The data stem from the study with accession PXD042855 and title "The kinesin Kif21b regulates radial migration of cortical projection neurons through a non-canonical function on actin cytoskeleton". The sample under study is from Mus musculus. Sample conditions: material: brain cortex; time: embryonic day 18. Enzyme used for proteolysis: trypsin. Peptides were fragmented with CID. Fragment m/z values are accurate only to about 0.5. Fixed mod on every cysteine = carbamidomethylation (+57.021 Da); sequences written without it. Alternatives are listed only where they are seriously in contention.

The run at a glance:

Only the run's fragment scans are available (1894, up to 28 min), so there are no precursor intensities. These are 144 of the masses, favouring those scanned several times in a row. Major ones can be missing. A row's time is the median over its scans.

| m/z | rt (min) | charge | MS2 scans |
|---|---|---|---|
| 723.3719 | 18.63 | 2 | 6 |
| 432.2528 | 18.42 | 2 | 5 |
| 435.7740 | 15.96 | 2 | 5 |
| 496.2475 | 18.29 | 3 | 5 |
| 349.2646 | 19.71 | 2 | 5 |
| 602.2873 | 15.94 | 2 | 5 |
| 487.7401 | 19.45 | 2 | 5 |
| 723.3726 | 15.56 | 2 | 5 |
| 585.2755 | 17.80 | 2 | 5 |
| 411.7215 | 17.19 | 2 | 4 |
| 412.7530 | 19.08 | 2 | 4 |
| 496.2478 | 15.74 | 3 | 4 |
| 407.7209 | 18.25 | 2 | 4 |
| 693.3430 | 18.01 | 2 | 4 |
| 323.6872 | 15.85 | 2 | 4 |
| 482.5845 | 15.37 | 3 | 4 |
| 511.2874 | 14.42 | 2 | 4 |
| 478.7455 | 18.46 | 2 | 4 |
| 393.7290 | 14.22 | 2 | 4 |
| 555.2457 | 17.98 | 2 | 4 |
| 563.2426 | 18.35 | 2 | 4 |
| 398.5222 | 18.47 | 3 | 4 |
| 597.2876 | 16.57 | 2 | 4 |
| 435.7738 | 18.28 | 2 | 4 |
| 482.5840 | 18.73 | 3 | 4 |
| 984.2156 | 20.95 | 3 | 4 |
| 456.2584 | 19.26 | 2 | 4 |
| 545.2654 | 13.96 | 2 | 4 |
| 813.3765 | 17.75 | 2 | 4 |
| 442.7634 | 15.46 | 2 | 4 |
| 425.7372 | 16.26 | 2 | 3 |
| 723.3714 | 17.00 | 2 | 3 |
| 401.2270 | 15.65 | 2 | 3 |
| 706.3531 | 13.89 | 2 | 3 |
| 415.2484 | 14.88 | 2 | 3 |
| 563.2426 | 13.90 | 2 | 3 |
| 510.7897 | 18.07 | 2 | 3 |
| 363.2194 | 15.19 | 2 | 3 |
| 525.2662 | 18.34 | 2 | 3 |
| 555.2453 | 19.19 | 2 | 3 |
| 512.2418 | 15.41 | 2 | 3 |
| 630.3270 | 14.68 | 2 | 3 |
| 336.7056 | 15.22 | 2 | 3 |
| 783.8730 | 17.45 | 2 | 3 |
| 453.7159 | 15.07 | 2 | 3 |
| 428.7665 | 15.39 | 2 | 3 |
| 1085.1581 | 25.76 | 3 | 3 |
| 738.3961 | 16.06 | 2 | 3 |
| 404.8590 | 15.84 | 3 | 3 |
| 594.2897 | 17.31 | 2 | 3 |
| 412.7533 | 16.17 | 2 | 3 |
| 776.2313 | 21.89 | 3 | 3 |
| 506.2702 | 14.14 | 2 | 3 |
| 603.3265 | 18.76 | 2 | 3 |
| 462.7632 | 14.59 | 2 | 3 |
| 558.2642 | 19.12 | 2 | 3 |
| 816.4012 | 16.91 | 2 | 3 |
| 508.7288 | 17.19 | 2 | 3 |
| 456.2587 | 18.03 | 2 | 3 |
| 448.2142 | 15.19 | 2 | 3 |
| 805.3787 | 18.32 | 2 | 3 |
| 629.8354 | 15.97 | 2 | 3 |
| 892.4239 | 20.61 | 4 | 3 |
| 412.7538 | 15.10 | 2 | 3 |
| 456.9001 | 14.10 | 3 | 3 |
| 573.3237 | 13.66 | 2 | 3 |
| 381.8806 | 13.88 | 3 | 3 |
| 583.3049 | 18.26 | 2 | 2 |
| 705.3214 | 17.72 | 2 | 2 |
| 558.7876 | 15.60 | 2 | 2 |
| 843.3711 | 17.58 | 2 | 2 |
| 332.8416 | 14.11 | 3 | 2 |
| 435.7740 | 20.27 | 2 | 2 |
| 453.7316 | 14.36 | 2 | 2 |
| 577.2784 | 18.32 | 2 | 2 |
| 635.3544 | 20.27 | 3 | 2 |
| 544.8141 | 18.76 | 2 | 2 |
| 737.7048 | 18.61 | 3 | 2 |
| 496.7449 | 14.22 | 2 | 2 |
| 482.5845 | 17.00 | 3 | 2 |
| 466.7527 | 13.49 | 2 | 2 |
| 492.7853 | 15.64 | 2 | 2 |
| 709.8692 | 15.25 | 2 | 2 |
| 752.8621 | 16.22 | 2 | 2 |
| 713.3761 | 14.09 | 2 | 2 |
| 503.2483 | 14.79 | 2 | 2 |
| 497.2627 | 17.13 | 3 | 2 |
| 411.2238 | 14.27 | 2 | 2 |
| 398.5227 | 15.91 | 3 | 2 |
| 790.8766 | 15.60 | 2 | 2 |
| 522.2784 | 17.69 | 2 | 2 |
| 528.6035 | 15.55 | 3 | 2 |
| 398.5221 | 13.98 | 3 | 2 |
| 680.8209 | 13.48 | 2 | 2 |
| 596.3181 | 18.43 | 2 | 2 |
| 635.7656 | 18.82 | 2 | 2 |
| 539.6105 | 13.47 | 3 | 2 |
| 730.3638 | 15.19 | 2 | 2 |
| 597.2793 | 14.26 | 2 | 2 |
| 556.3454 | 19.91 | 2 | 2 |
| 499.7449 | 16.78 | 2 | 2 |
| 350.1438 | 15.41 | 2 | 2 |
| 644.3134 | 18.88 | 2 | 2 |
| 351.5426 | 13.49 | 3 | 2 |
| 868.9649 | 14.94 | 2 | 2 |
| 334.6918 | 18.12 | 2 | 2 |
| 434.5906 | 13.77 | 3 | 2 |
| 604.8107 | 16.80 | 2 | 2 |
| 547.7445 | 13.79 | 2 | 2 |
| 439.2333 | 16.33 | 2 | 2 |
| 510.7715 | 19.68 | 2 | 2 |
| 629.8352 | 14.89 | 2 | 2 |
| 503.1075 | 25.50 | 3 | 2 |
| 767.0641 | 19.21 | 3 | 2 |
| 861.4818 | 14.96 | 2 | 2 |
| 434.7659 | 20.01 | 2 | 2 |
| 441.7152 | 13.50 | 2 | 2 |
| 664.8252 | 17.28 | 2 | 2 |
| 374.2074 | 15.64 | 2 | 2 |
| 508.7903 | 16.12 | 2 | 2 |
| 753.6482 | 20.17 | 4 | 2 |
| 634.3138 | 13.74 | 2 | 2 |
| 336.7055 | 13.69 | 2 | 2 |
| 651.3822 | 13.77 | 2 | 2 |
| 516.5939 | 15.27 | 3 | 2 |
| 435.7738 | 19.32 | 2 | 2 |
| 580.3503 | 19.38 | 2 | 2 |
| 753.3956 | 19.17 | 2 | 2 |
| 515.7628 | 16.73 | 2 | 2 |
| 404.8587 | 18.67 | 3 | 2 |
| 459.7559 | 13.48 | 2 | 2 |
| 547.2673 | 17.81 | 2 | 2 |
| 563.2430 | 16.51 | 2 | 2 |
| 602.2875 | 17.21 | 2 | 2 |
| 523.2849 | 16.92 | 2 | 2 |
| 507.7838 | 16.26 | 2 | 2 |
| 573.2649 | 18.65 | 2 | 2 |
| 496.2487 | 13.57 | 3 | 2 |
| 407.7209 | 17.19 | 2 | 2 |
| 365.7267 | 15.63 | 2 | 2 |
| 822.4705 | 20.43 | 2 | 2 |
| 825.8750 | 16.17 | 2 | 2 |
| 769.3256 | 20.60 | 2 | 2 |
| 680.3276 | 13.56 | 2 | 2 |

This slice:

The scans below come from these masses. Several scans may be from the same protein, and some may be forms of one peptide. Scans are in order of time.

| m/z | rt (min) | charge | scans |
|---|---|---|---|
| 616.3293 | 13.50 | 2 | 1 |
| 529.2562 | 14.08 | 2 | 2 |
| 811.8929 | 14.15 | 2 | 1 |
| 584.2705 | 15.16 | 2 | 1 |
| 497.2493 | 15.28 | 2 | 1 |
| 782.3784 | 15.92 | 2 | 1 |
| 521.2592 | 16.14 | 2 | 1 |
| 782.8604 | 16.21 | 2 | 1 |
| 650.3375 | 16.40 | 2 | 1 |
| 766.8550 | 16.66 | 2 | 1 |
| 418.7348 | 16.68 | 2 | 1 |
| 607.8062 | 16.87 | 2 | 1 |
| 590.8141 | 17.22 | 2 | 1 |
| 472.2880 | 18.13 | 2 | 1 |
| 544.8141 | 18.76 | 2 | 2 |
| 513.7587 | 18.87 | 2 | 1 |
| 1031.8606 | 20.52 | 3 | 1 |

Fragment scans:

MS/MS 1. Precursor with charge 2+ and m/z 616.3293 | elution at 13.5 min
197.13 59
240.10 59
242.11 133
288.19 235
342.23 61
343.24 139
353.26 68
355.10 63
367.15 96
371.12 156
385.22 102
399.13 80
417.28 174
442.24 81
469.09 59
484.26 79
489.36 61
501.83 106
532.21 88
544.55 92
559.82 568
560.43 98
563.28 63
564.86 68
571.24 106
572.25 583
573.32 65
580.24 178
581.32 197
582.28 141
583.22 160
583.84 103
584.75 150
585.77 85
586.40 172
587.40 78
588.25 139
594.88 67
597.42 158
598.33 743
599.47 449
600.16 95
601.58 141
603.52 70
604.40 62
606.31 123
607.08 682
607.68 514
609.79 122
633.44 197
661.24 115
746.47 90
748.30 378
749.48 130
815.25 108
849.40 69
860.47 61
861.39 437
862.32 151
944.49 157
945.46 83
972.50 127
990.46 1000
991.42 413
Fragment assignments: y2 +IR at 288.19, y3 +E at 417.28, y4 +D at 532.21, y5 +E at 661.24, y6 +S at 748.30, y7 +L at 861.39, y8 +E at 990.46, y9(2+) +K at 559.82, b2 +IK at 242.11, b3 +E at 371.12, b4 +L at 484.26, b5 +S at 571.24, b7 +ED at 815.25, b8 +E at 944.49, b3-H2O at 353.26, a3 at 343.24, precursor-H2O(2+) at 607.08, y6 13C at 749.48, y7 13C at 862.32, b8 13C at 945.46, y8 13C at 991.42
First choice: IKELSEDEIR
Posterior probability: 0.99

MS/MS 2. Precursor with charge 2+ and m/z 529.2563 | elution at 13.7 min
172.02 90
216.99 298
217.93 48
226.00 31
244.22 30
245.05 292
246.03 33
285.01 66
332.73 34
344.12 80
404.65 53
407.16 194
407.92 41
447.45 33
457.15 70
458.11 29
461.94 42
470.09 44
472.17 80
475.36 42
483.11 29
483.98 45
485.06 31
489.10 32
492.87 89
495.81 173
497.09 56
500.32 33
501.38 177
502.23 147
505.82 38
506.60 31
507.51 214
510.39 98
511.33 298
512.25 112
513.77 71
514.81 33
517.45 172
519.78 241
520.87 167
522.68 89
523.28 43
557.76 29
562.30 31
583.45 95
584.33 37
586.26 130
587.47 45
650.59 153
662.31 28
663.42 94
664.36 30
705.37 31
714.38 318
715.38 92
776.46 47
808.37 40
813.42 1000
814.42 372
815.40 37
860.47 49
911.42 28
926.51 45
Fragment assignments: y3 +M(ox)YK at 457.15, y4 +E at 586.26, y5 +Q at 714.38, y6 +V at 813.42, y6(2+) at 407.16, y7 +I at 926.51, b2 +MI at 245.05, b3 +V at 344.12, b4 +Q at 472.17, b7 +EM(ox)Y at 911.42, a2 at 216.99, y3 13C at 458.11, y5 13C at 715.38, y6 13C at 814.42
First choice: MIVQEM(ox)YK
Posterior probability: 0.99

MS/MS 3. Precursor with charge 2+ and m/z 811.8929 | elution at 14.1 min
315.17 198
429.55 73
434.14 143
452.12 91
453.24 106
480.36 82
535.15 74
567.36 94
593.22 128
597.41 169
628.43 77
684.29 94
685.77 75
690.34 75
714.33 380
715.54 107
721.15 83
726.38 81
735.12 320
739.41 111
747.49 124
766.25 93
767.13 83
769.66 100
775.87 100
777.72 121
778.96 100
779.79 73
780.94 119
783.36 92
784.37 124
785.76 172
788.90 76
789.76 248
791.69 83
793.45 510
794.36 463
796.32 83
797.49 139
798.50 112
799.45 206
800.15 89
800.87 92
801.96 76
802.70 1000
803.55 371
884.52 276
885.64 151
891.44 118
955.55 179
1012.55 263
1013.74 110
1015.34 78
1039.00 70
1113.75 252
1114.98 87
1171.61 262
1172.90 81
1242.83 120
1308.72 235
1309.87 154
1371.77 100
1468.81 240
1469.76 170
Fragment assignments: y3 +PAK at 315.17, y4 +H at 452.12, y5 +D at 567.36, y6 +F at 714.33, y8 +AV at 884.52, y9 +A at 955.55, y10 +G at 1012.55, y11 +T at 1113.75, y12 +E at 1242.83, y13 +E at 1371.77, y14 +P at 1468.81, y14(2+) at 735.12, y15(2+) +P at 783.36, b8 at 739.41, b12 at 1171.61, b13 +H at 1308.72, b6-H2O at 593.22, b10-H2O at 891.44, precursor-H2O(2+) at 802.70, y8 13C at 885.64, y10 13C at 1013.74, b13 13C at 1309.87, y14 13C at 1469.76
First choice: GPPEETGAAVFDHPAK
Posterior probability: 0.99

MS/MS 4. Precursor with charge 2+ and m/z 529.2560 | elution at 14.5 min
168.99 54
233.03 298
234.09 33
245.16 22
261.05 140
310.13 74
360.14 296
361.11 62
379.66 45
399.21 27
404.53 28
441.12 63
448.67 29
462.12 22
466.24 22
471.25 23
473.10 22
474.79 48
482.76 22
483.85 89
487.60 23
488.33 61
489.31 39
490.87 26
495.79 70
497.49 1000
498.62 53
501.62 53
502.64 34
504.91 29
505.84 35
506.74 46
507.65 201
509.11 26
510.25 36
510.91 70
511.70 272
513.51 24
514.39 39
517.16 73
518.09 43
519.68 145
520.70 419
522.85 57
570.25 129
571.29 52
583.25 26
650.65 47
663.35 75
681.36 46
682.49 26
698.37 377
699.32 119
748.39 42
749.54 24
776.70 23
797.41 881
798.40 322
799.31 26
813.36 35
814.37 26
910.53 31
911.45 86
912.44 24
Fragment assignments: y2 +YK at 310.13, y3 +M at 441.12, y4 +E at 570.25, y5 +Q at 698.37, y6 +V at 797.41, y7 +I at 910.53, b2 +M(ox)I at 261.05, b3 +V at 360.14, b4 +Q at 488.33, b6 +EM at 748.39, b7 +Y at 911.45, y5-NH3 at 681.36, b4-NH3 at 471.25, a2 at 233.03, precursor-H2O(2+) at 520.70, b3 13C at 361.11, y4 13C at 571.29, y5-NH3 13C at 682.49, y5 13C at 699.32, b6 13C at 749.54, y6 13C at 798.40, b7 13C at 912.44
First choice: M(ox)IVQEMYK
Posterior probability: 0.99

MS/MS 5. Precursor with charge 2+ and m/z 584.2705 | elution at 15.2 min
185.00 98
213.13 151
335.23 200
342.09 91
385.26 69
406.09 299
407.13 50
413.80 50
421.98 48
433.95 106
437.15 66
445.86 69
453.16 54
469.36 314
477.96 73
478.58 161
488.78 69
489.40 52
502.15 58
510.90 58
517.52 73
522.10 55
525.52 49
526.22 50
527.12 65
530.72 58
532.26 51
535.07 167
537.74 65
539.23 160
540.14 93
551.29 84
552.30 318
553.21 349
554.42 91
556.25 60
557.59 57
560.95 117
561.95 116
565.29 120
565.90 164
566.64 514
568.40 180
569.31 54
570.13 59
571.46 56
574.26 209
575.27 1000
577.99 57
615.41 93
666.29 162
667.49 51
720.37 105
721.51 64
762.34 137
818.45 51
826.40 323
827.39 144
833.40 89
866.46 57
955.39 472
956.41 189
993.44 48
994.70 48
Fragment assignments: y2 +CR at 335.23, y3 +A at 406.09, y4 +M(ox) at 553.21, y5 +L at 666.29, y6 +C at 826.40, y6(2+) at 413.80, y7 +E at 955.39, b2 +VL at 213.13, b3 +E at 342.09, b4 +C at 502.15, b5 +L at 615.41, b6 +M(ox) at 762.34, b7 +A at 833.40, b8 +C at 993.44, y7-H2O(2+) at 469.36, precursor-H2O(2+) at 575.27, y3 13C at 407.13, y6 13C at 827.39, y7 13C at 956.41
First choice: VLECLM(ox)ACR
Posterior probability: 0.99

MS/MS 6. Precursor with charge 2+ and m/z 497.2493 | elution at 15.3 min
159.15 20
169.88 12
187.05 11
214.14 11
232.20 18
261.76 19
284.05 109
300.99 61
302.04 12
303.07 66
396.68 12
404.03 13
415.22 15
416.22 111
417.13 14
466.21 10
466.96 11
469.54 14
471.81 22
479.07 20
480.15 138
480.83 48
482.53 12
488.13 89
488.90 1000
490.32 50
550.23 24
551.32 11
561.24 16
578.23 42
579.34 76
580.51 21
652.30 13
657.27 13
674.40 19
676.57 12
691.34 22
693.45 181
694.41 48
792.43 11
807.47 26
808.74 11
Fragment assignments: y3 +AGR at 303.07, y4 +I at 416.22, y5 +Y at 579.34, y6 +N at 693.45, y7 +N at 807.47, b4 at 578.23, b5 +I at 691.34, b2-NH3 at 284.05, a4 at 550.23, precursor-H2O(2+) at 488.13, y4 13C at 417.13, y5 13C at 580.51, y6 13C at 694.41
First choice: WNNYIAGR
Posterior probability: 0.99

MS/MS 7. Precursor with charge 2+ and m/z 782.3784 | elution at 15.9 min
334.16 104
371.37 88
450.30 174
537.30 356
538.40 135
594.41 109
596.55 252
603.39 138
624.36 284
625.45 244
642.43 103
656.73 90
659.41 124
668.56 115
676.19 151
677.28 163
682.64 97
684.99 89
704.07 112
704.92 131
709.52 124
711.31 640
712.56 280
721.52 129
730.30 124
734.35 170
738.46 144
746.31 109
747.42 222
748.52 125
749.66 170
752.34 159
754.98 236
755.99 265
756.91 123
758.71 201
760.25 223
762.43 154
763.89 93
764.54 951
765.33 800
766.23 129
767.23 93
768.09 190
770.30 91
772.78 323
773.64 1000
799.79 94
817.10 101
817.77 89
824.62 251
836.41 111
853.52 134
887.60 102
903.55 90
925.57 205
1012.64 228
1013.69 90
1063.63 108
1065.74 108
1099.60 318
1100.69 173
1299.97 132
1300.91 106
Fragment assignments: y4 at 450.30, y5 +S at 537.30, y6 +S at 624.36, y7 +S at 711.31, y8 +L at 824.62, y9 +T at 925.57, y10 +S at 1012.64, y11 +S at 1099.60, b8 at 853.52, b3-H2O at 334.16, precursor-H2O(2+) at 773.64, y5 13C at 538.40, y10 13C at 1013.69, y11 13C at 1100.69
First choice: TYSLSSTLSSSSSTR
Posterior probability: 0.99

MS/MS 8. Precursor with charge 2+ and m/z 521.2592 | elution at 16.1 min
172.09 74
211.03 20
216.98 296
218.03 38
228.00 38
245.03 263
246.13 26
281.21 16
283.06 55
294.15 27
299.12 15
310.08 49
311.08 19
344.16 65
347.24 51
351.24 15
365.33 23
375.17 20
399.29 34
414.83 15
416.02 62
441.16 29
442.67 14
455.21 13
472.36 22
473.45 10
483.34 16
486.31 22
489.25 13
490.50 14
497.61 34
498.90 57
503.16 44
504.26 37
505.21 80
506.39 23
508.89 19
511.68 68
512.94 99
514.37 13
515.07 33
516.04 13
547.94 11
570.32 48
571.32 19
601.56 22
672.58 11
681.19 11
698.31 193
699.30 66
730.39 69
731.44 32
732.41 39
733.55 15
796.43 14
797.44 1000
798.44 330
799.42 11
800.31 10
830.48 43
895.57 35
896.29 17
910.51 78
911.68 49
Against scan 4, the neutral mass is about 15.99 Da lighter. Recurring here: scan 4's y2, y3, y4, y5, y6 and y7. Shifted by that mass: that scan's b2 to 245.03, b3 to 344.16, b4 to 472.36, b6 to 732.41, b7 to 895.57.
Fragment assignments: y2 +YK at 310.08, y3 +M at 441.16, y4 +E at 570.32, y5 +Q at 698.31, y6 +V at 797.44, y6(2+) at 399.29, y7 +I at 910.51, b2 +MI at 245.03, b3 +V at 344.16, b4 +Q at 472.36, b6 +EM at 732.41, b7 +Y at 895.57, a2 at 216.98, y4 13C at 571.32, y5 13C at 699.30, b6 13C at 733.55, y6 13C at 798.44, y7 13C at 911.68
First choice: MIVQEMYK
Posterior probability: 0.99

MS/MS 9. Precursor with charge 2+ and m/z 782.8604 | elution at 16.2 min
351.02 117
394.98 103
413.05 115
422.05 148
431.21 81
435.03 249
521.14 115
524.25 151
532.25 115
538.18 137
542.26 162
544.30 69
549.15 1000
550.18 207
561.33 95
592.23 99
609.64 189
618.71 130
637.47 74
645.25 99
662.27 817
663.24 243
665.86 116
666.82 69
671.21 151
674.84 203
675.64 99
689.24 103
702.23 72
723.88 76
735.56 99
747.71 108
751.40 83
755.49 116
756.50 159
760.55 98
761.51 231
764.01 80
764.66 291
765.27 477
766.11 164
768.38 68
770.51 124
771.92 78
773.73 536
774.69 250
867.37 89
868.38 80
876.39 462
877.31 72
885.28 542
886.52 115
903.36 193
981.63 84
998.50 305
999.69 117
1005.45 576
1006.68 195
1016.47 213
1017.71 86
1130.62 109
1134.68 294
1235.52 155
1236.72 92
Fragment assignments: y3 +CQK at 435.03, y4 +N at 549.15, y5 +L at 662.27, y6 +V at 761.51, y7 +D at 876.39, y8 +E at 1005.45, y10 +TE at 1235.52, y11(2+) +L at 674.84, b4 at 431.21, b6 +EE at 689.24, b8 +DV at 903.36, b9 +L at 1016.47, b10 +N at 1130.62, y5-NH3 at 645.25, b5-H2O at 542.26, b6-H2O at 671.21, b8-H2O at 885.28, b9-H2O at 998.50, a5 at 532.25, precursor-H2O(2+) at 773.73, y4 13C at 550.18, y5 13C at 663.24, y7 13C at 877.31, b9-H2O 13C at 999.69
First choice: ESLTEEDVLNCQK
Posterior probability: 0.99

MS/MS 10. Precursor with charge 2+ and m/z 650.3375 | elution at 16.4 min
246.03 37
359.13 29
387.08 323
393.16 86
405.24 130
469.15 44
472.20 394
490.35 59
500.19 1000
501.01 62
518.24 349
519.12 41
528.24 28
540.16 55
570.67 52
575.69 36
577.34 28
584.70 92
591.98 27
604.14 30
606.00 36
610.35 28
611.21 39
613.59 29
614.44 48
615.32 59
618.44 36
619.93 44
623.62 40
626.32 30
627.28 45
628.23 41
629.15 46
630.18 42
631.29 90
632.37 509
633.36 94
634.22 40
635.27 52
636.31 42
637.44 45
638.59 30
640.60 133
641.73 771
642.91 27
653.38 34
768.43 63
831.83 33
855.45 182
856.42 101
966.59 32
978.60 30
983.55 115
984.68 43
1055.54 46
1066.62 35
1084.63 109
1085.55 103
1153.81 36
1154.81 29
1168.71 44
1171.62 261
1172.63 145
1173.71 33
Fragment assignments: y3 +FFR at 469.15, y5 +LA at 653.38, y6 +D at 768.43, y7 +S at 855.45, y8 +Q at 983.55, y9 +T at 1084.63, y10 +S at 1171.62, b9 at 978.60, y8-NH3 at 966.59, y9-H2O at 1066.62, precursor-H2O(2+) at 641.73, y7 13C at 856.42, y8 13C at 984.68, y10 13C at 1172.63
First choice: KSTQSDLAFFR
Posterior probability: 0.99

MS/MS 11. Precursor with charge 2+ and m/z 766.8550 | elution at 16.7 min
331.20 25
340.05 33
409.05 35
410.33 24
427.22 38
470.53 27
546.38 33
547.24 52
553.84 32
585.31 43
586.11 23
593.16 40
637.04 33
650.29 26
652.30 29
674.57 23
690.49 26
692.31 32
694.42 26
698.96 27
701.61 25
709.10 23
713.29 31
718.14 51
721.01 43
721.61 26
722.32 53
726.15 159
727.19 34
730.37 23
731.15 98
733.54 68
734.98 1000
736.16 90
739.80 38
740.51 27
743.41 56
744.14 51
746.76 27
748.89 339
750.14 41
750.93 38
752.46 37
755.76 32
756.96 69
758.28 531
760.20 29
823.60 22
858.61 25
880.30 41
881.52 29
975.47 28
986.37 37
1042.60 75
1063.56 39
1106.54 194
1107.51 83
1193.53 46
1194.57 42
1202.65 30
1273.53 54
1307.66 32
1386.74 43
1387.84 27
Fragment assignments: y3 +AIK at 331.20, y5 +SE at 547.24, y6 +W at 733.54, y7 +M(ox) at 880.30, y9 +PE at 1106.54, y10 +S at 1193.53, y11 +N at 1307.66, b4 at 340.05, b5 +S at 427.22, b9 at 986.37, b11 +SE at 1202.65, b12 +A at 1273.53, b13 +I at 1386.74, b5-H2O at 409.05, precursor-H2O(2+) at 758.28, y9 13C at 1107.51, y10 13C at 1194.57, b13 13C at 1387.84
First choice: PGANSPEM(ox)WSEAIK
Posterior probability: 0.95

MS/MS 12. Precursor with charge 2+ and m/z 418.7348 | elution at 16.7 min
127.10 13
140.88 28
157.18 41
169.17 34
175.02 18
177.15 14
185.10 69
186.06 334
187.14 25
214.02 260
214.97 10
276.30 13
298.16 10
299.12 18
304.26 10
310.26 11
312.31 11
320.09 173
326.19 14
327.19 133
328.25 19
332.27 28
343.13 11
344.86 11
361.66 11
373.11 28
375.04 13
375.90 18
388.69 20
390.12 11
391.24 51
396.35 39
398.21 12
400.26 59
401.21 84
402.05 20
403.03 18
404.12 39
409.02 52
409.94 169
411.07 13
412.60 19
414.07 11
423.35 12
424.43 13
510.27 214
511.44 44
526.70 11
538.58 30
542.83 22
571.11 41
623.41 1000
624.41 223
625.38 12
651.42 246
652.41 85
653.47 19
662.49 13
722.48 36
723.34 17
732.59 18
Fragment assignments: y4 at 510.27, y5 +L at 623.41, y6 +V at 722.48, b2 +NV at 214.02, b3 +L at 327.19, y1-H2O at 157.18, b4-H2O at 396.35, a2 at 186.06, precursor-H2O(2+) at 409.94, y4 13C at 511.44, y5 13C at 624.41, y6 13C at 723.34
First choice: NVLSFTR
Posterior probability: 0.98

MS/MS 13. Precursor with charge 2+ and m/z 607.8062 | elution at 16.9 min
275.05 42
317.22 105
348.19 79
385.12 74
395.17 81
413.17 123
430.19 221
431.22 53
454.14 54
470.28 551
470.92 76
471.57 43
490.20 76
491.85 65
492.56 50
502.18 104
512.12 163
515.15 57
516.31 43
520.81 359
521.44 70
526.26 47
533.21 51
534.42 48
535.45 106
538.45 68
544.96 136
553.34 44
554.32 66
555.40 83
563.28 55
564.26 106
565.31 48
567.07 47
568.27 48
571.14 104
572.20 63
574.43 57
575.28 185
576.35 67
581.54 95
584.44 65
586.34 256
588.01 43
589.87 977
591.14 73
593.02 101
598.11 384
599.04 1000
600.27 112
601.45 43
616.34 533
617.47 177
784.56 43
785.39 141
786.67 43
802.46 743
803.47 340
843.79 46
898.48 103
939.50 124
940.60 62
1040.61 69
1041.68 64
Fragment assignments: y3 +AAR at 317.22, y4 +L at 430.19, y5 +W at 616.34, y6 +W at 802.46, y7 +H at 939.50, y7(2+) at 470.28, y9(2+) +ST at 564.26, b4 at 413.17, b6 +WW at 785.39, b7 +L at 898.48, y9-H2O(2+) at 555.40, b4-H2O at 395.17, a4 at 385.12, y8(2+) or b9(2+) at 520.81, precursor-H2O(2+) at 599.04, y4 13C at 431.22, y5 13C at 617.47, y6 13C at 803.47, y7 13C at 940.60
First choice: SSTHWWLAAR
Posterior probability: 0.99

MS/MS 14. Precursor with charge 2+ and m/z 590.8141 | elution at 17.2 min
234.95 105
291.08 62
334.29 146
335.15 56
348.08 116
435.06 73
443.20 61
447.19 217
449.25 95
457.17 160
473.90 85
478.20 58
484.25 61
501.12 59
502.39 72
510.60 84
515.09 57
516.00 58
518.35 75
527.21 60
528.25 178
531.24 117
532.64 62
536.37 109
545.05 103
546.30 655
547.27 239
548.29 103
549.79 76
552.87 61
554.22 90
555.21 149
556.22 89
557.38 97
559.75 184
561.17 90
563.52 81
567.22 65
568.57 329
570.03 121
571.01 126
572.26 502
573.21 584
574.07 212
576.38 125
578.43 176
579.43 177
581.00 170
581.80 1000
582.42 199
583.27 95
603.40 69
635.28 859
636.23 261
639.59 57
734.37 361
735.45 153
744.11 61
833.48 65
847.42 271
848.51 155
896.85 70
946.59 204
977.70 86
Fragment assignments: y3 +SGK at 291.08, y4 +G at 348.08, y5 +T at 449.25, y7 +GE at 635.28, y8 +V at 734.37, y9 +L at 847.42, y10 +V at 946.59, y10(2+) at 473.90, b2 +SF at 234.95, b3 +V at 334.29, b4 +L at 447.19, b5 +V at 546.30, b6 +G at 603.40, b8 +ET at 833.48, b5-H2O at 528.25, a5 at 518.35, precursor-H2O(2+) at 581.80, b5 13C at 547.27, y7 13C at 636.23, y8 13C at 735.45, y9 13C at 848.51
First choice: SFVLVGETGSGK
Posterior probability: 0.99

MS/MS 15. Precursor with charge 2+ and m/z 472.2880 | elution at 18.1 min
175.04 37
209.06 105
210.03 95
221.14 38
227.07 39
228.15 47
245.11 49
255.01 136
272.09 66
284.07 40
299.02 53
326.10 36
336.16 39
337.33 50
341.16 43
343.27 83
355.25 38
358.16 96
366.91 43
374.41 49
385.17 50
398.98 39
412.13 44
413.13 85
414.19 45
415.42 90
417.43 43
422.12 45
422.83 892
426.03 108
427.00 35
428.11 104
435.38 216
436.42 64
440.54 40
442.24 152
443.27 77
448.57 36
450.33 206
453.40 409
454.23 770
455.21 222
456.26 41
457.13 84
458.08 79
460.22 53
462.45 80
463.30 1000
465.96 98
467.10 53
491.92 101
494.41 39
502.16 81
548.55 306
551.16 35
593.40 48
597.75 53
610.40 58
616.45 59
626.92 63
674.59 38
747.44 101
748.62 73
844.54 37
Fragment assignments: no assignments
First choice: unassigned

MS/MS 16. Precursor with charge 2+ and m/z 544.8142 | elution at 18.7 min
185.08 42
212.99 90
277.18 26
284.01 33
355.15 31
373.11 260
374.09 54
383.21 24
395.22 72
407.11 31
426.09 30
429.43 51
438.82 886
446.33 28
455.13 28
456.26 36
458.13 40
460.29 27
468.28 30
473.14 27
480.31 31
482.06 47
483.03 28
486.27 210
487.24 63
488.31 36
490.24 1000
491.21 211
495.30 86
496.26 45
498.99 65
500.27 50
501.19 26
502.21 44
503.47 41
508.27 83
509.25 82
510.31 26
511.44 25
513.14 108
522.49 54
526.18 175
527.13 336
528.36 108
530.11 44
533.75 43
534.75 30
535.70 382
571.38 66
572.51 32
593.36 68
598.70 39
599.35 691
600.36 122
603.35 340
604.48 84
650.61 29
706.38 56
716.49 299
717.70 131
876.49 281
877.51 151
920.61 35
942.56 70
Fragment assignments: y4 at 490.24, y5 +L at 603.35, y6 +I at 716.49, y7 +C at 876.49, y7(2+) at 438.82, y8(2+) +L at 495.30, b3 +VLC at 373.11, b4 +I at 486.27, b5 +L at 599.35, b8 +PVM(ox) at 942.56, y2-NH3 at 277.18, b3-H2O at 355.15, b4-H2O at 468.28, a2 at 185.08, a5 at 571.38, precursor-H2O(2+) at 535.70, b3 13C at 374.09, b4 13C at 487.24, y4 13C at 491.21, b5 13C at 600.36, y5 13C at 604.48, y7 13C at 877.51
First choice: VLCILPVM(ox)K
Posterior probability: 0.99

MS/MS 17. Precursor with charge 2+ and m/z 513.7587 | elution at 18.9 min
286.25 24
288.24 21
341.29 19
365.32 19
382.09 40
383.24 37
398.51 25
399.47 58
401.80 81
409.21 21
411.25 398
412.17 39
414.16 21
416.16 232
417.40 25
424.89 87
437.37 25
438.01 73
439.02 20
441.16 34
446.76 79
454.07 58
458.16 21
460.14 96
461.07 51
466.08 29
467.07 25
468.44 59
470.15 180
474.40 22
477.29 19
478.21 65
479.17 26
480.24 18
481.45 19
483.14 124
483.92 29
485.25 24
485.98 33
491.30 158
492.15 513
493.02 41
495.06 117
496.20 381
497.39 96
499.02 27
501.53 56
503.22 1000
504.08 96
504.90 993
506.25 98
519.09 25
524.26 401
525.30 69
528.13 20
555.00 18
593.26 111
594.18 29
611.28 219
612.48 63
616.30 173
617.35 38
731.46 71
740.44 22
Fragment assignments: y4 at 416.16, y5 +S at 503.22, y6 +L at 616.30, y8(2+) +AD at 401.80, b4 at 411.25, b5 +L at 524.26, b6 +S at 611.28, y5-H2O at 485.25, b5-H2O at 506.25, b6-H2O at 593.26, precursor-H2O(2+) at 504.90, b4 13C at 412.17, y5 13C at 504.08, b5 13C at 525.30, b6 13C at 612.48, y6 13C at 617.35
First choice: (pyro)-QIADLSPGDK
Posterior probability: 0.99

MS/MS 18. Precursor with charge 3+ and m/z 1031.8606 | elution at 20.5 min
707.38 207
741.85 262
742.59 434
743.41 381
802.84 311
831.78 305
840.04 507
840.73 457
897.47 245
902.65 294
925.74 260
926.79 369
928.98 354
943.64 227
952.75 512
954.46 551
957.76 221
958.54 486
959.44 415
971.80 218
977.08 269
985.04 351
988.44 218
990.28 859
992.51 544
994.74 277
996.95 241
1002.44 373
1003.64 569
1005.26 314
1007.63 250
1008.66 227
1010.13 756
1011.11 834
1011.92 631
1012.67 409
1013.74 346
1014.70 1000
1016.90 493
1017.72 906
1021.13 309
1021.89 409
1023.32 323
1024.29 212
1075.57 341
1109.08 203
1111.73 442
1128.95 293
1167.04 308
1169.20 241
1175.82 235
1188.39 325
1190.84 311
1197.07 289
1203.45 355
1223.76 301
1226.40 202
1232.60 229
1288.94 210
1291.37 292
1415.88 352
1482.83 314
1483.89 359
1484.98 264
Fragment assignments: no assignments
First choice: unknown

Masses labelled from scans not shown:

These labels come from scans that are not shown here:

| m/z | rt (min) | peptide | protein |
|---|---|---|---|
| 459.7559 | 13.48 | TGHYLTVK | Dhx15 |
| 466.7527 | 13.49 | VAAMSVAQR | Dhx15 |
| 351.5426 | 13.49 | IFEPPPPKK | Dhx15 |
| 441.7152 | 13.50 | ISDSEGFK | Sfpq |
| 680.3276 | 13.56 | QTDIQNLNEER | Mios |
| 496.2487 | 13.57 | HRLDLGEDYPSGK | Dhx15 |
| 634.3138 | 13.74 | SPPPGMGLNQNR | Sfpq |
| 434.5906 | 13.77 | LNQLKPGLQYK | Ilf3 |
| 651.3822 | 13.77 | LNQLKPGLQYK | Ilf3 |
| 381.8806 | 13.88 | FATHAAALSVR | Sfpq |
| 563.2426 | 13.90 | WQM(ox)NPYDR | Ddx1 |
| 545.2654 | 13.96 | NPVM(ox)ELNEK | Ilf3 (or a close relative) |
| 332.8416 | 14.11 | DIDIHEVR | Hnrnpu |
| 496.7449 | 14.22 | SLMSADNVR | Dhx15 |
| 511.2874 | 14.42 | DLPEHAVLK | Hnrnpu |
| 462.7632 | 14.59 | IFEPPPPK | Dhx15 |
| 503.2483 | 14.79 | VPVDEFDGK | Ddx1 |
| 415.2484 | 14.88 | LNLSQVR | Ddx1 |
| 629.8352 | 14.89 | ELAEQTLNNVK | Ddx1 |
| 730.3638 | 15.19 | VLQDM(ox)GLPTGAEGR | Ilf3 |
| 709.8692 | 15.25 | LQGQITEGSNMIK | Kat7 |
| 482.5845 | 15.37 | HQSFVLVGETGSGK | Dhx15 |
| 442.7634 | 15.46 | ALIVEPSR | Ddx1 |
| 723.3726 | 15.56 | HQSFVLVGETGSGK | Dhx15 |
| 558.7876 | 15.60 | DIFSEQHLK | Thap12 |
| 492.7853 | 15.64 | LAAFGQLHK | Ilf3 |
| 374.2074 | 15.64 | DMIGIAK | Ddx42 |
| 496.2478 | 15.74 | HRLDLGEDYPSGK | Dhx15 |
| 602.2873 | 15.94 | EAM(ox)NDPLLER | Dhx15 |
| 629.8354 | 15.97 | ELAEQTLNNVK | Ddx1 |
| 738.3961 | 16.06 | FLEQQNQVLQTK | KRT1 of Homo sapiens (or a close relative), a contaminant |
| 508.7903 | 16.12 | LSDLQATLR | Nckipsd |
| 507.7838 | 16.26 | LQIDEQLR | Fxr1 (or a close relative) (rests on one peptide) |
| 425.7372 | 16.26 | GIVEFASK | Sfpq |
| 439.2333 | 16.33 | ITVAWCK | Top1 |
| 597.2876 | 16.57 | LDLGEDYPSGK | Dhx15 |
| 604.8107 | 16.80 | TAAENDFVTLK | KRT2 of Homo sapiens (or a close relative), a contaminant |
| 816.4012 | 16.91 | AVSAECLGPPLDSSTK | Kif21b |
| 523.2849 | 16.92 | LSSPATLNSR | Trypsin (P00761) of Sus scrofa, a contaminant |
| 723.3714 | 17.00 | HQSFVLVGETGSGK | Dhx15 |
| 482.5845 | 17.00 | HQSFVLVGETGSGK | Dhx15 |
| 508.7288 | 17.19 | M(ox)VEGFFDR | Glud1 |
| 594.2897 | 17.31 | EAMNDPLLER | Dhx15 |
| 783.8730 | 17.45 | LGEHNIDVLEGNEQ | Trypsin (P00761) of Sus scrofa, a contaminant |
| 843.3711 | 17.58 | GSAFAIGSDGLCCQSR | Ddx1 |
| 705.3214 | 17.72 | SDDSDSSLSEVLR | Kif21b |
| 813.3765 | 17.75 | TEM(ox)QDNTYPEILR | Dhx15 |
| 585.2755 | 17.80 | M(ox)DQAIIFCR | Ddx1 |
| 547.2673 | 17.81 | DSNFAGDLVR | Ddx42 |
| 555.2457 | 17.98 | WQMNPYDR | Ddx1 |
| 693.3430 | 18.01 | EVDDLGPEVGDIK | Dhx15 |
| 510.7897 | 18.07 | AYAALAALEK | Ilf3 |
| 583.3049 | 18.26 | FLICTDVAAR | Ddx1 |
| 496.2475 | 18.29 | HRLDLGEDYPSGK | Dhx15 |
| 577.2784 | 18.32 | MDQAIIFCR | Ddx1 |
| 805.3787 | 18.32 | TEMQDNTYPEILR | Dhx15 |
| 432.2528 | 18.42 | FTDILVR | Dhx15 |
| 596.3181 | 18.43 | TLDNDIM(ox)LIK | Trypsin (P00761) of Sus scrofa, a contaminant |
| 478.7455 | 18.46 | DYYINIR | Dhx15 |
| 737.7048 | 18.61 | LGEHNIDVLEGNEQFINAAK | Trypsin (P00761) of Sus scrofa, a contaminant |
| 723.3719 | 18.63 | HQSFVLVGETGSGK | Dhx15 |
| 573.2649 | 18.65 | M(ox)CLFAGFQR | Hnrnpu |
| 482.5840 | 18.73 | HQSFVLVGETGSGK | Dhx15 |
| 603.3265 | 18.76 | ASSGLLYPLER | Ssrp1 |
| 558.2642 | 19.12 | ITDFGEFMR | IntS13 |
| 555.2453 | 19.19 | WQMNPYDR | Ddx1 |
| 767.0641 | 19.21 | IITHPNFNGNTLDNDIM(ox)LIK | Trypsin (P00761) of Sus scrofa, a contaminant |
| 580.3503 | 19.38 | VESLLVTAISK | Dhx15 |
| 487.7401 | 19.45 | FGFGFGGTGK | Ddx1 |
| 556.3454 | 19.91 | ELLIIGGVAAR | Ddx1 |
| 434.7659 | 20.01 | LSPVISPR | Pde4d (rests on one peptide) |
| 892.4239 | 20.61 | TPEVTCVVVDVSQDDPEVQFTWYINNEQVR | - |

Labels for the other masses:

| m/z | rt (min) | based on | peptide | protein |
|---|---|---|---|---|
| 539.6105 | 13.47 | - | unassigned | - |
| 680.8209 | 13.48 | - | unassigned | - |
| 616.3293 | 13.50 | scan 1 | IKELSEDEIR | Thap12 |
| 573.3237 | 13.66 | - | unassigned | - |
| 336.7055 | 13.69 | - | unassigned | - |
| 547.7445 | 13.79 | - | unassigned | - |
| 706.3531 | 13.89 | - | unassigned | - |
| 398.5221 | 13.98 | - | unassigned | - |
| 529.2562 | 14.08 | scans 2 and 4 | M(ox)IVQEMYK | Nckipsd |
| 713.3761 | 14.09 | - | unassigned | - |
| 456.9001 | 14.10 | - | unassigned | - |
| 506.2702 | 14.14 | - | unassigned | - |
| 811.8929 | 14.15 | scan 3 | GPPEETGAAVFDHPAK | Ccnt1 |
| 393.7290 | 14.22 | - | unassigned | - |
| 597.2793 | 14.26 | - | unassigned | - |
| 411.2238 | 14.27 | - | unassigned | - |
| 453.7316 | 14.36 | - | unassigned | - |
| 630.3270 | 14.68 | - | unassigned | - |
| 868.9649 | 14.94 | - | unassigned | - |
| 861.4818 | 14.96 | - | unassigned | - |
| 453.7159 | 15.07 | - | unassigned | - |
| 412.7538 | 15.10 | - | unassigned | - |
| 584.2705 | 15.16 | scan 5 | VLECLM(ox)ACR | IntS13 |
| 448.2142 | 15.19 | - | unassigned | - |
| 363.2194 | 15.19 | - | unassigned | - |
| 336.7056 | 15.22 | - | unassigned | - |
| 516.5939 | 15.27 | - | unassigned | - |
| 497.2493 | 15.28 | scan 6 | WNNYIAGR | Thap12 |
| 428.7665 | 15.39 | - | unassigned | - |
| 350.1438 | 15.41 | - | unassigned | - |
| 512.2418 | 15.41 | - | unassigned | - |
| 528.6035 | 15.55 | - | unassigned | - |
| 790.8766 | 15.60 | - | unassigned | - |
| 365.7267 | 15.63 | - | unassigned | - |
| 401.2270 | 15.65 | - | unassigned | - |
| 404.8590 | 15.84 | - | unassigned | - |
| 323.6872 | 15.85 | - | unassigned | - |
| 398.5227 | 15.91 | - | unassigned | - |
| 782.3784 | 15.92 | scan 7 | TYSLSSTLSSSSSTR | Ccnt1 |
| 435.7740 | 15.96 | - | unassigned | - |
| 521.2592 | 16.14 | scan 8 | MIVQEMYK | Nckipsd |
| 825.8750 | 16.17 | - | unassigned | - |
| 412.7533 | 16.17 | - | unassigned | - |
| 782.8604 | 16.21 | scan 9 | ESLTEEDVLNCQK | IntS13 |
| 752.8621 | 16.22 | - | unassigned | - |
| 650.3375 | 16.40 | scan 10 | KSTQSDLAFFR | Thap12 |
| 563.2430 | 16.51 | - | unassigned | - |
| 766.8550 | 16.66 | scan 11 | PGANSPEM(ox)WSEAIK | Ddx1 |
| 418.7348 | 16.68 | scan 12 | NVLSFTR | Thap12 |
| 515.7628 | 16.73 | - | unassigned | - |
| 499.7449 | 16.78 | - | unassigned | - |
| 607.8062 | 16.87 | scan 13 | SSTHWWLAAR | Nckipsd |
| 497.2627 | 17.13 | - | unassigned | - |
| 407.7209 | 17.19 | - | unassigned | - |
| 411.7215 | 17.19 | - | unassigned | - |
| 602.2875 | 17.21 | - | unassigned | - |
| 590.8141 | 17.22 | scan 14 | SFVLVGETGSGK | Dhx15 |
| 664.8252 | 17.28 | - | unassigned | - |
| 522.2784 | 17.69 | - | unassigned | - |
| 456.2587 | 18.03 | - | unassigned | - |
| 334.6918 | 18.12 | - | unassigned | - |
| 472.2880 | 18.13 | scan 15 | unassigned | - |
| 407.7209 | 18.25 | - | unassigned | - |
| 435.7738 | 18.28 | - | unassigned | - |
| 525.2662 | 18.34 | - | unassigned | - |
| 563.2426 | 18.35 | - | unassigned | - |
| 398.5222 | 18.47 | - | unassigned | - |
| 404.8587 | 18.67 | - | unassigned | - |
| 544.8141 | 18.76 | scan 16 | VLCILPVM(ox)K | Thap12 |
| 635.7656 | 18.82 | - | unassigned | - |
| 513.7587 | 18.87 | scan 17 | (pyro)-QIADLSPGDK | Nckipsd |
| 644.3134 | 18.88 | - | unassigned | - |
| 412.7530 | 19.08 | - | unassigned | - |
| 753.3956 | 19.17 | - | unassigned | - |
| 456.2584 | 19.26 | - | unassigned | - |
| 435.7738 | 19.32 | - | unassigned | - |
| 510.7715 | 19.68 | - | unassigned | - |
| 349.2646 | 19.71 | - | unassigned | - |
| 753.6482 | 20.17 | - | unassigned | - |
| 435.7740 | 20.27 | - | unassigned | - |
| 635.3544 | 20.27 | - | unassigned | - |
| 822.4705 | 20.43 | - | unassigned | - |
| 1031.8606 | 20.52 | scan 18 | unassigned | - |
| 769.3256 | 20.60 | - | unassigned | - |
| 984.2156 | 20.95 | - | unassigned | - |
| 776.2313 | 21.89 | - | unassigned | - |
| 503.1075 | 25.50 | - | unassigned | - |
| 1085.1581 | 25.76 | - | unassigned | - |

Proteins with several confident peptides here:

- Scans 1, 6, 10, 12 and 16: 5 peptides of 52 kDa repressor of the inhibitor of the protein kinase (Thap12, Q9CUX1). These scans cover residues 13-23, 103-112, 456-463, 485-491 and 680-688 of its 758 residues.
- Scans 2, 4, 8, 13 and 17: 3 peptides of NCK-interacting protein with SH3 domain (Nckipsd, Q9ESJ4). These scans cover residues 30-39, 638-647 and 697-704 of its 714 residues.
- Scans 3 and 7: 2 peptides of Cyclin-T1 (Ccnt1, Q9QWV9). These scans cover residues 557-571 and 574-589 of its 724 residues.
- Scans 5 and 9: 2 peptides of Integrator complex subunit 13 (IntS13, Q8QZV7). These scans cover residues 484-496 and 553-561 of its 732 residues.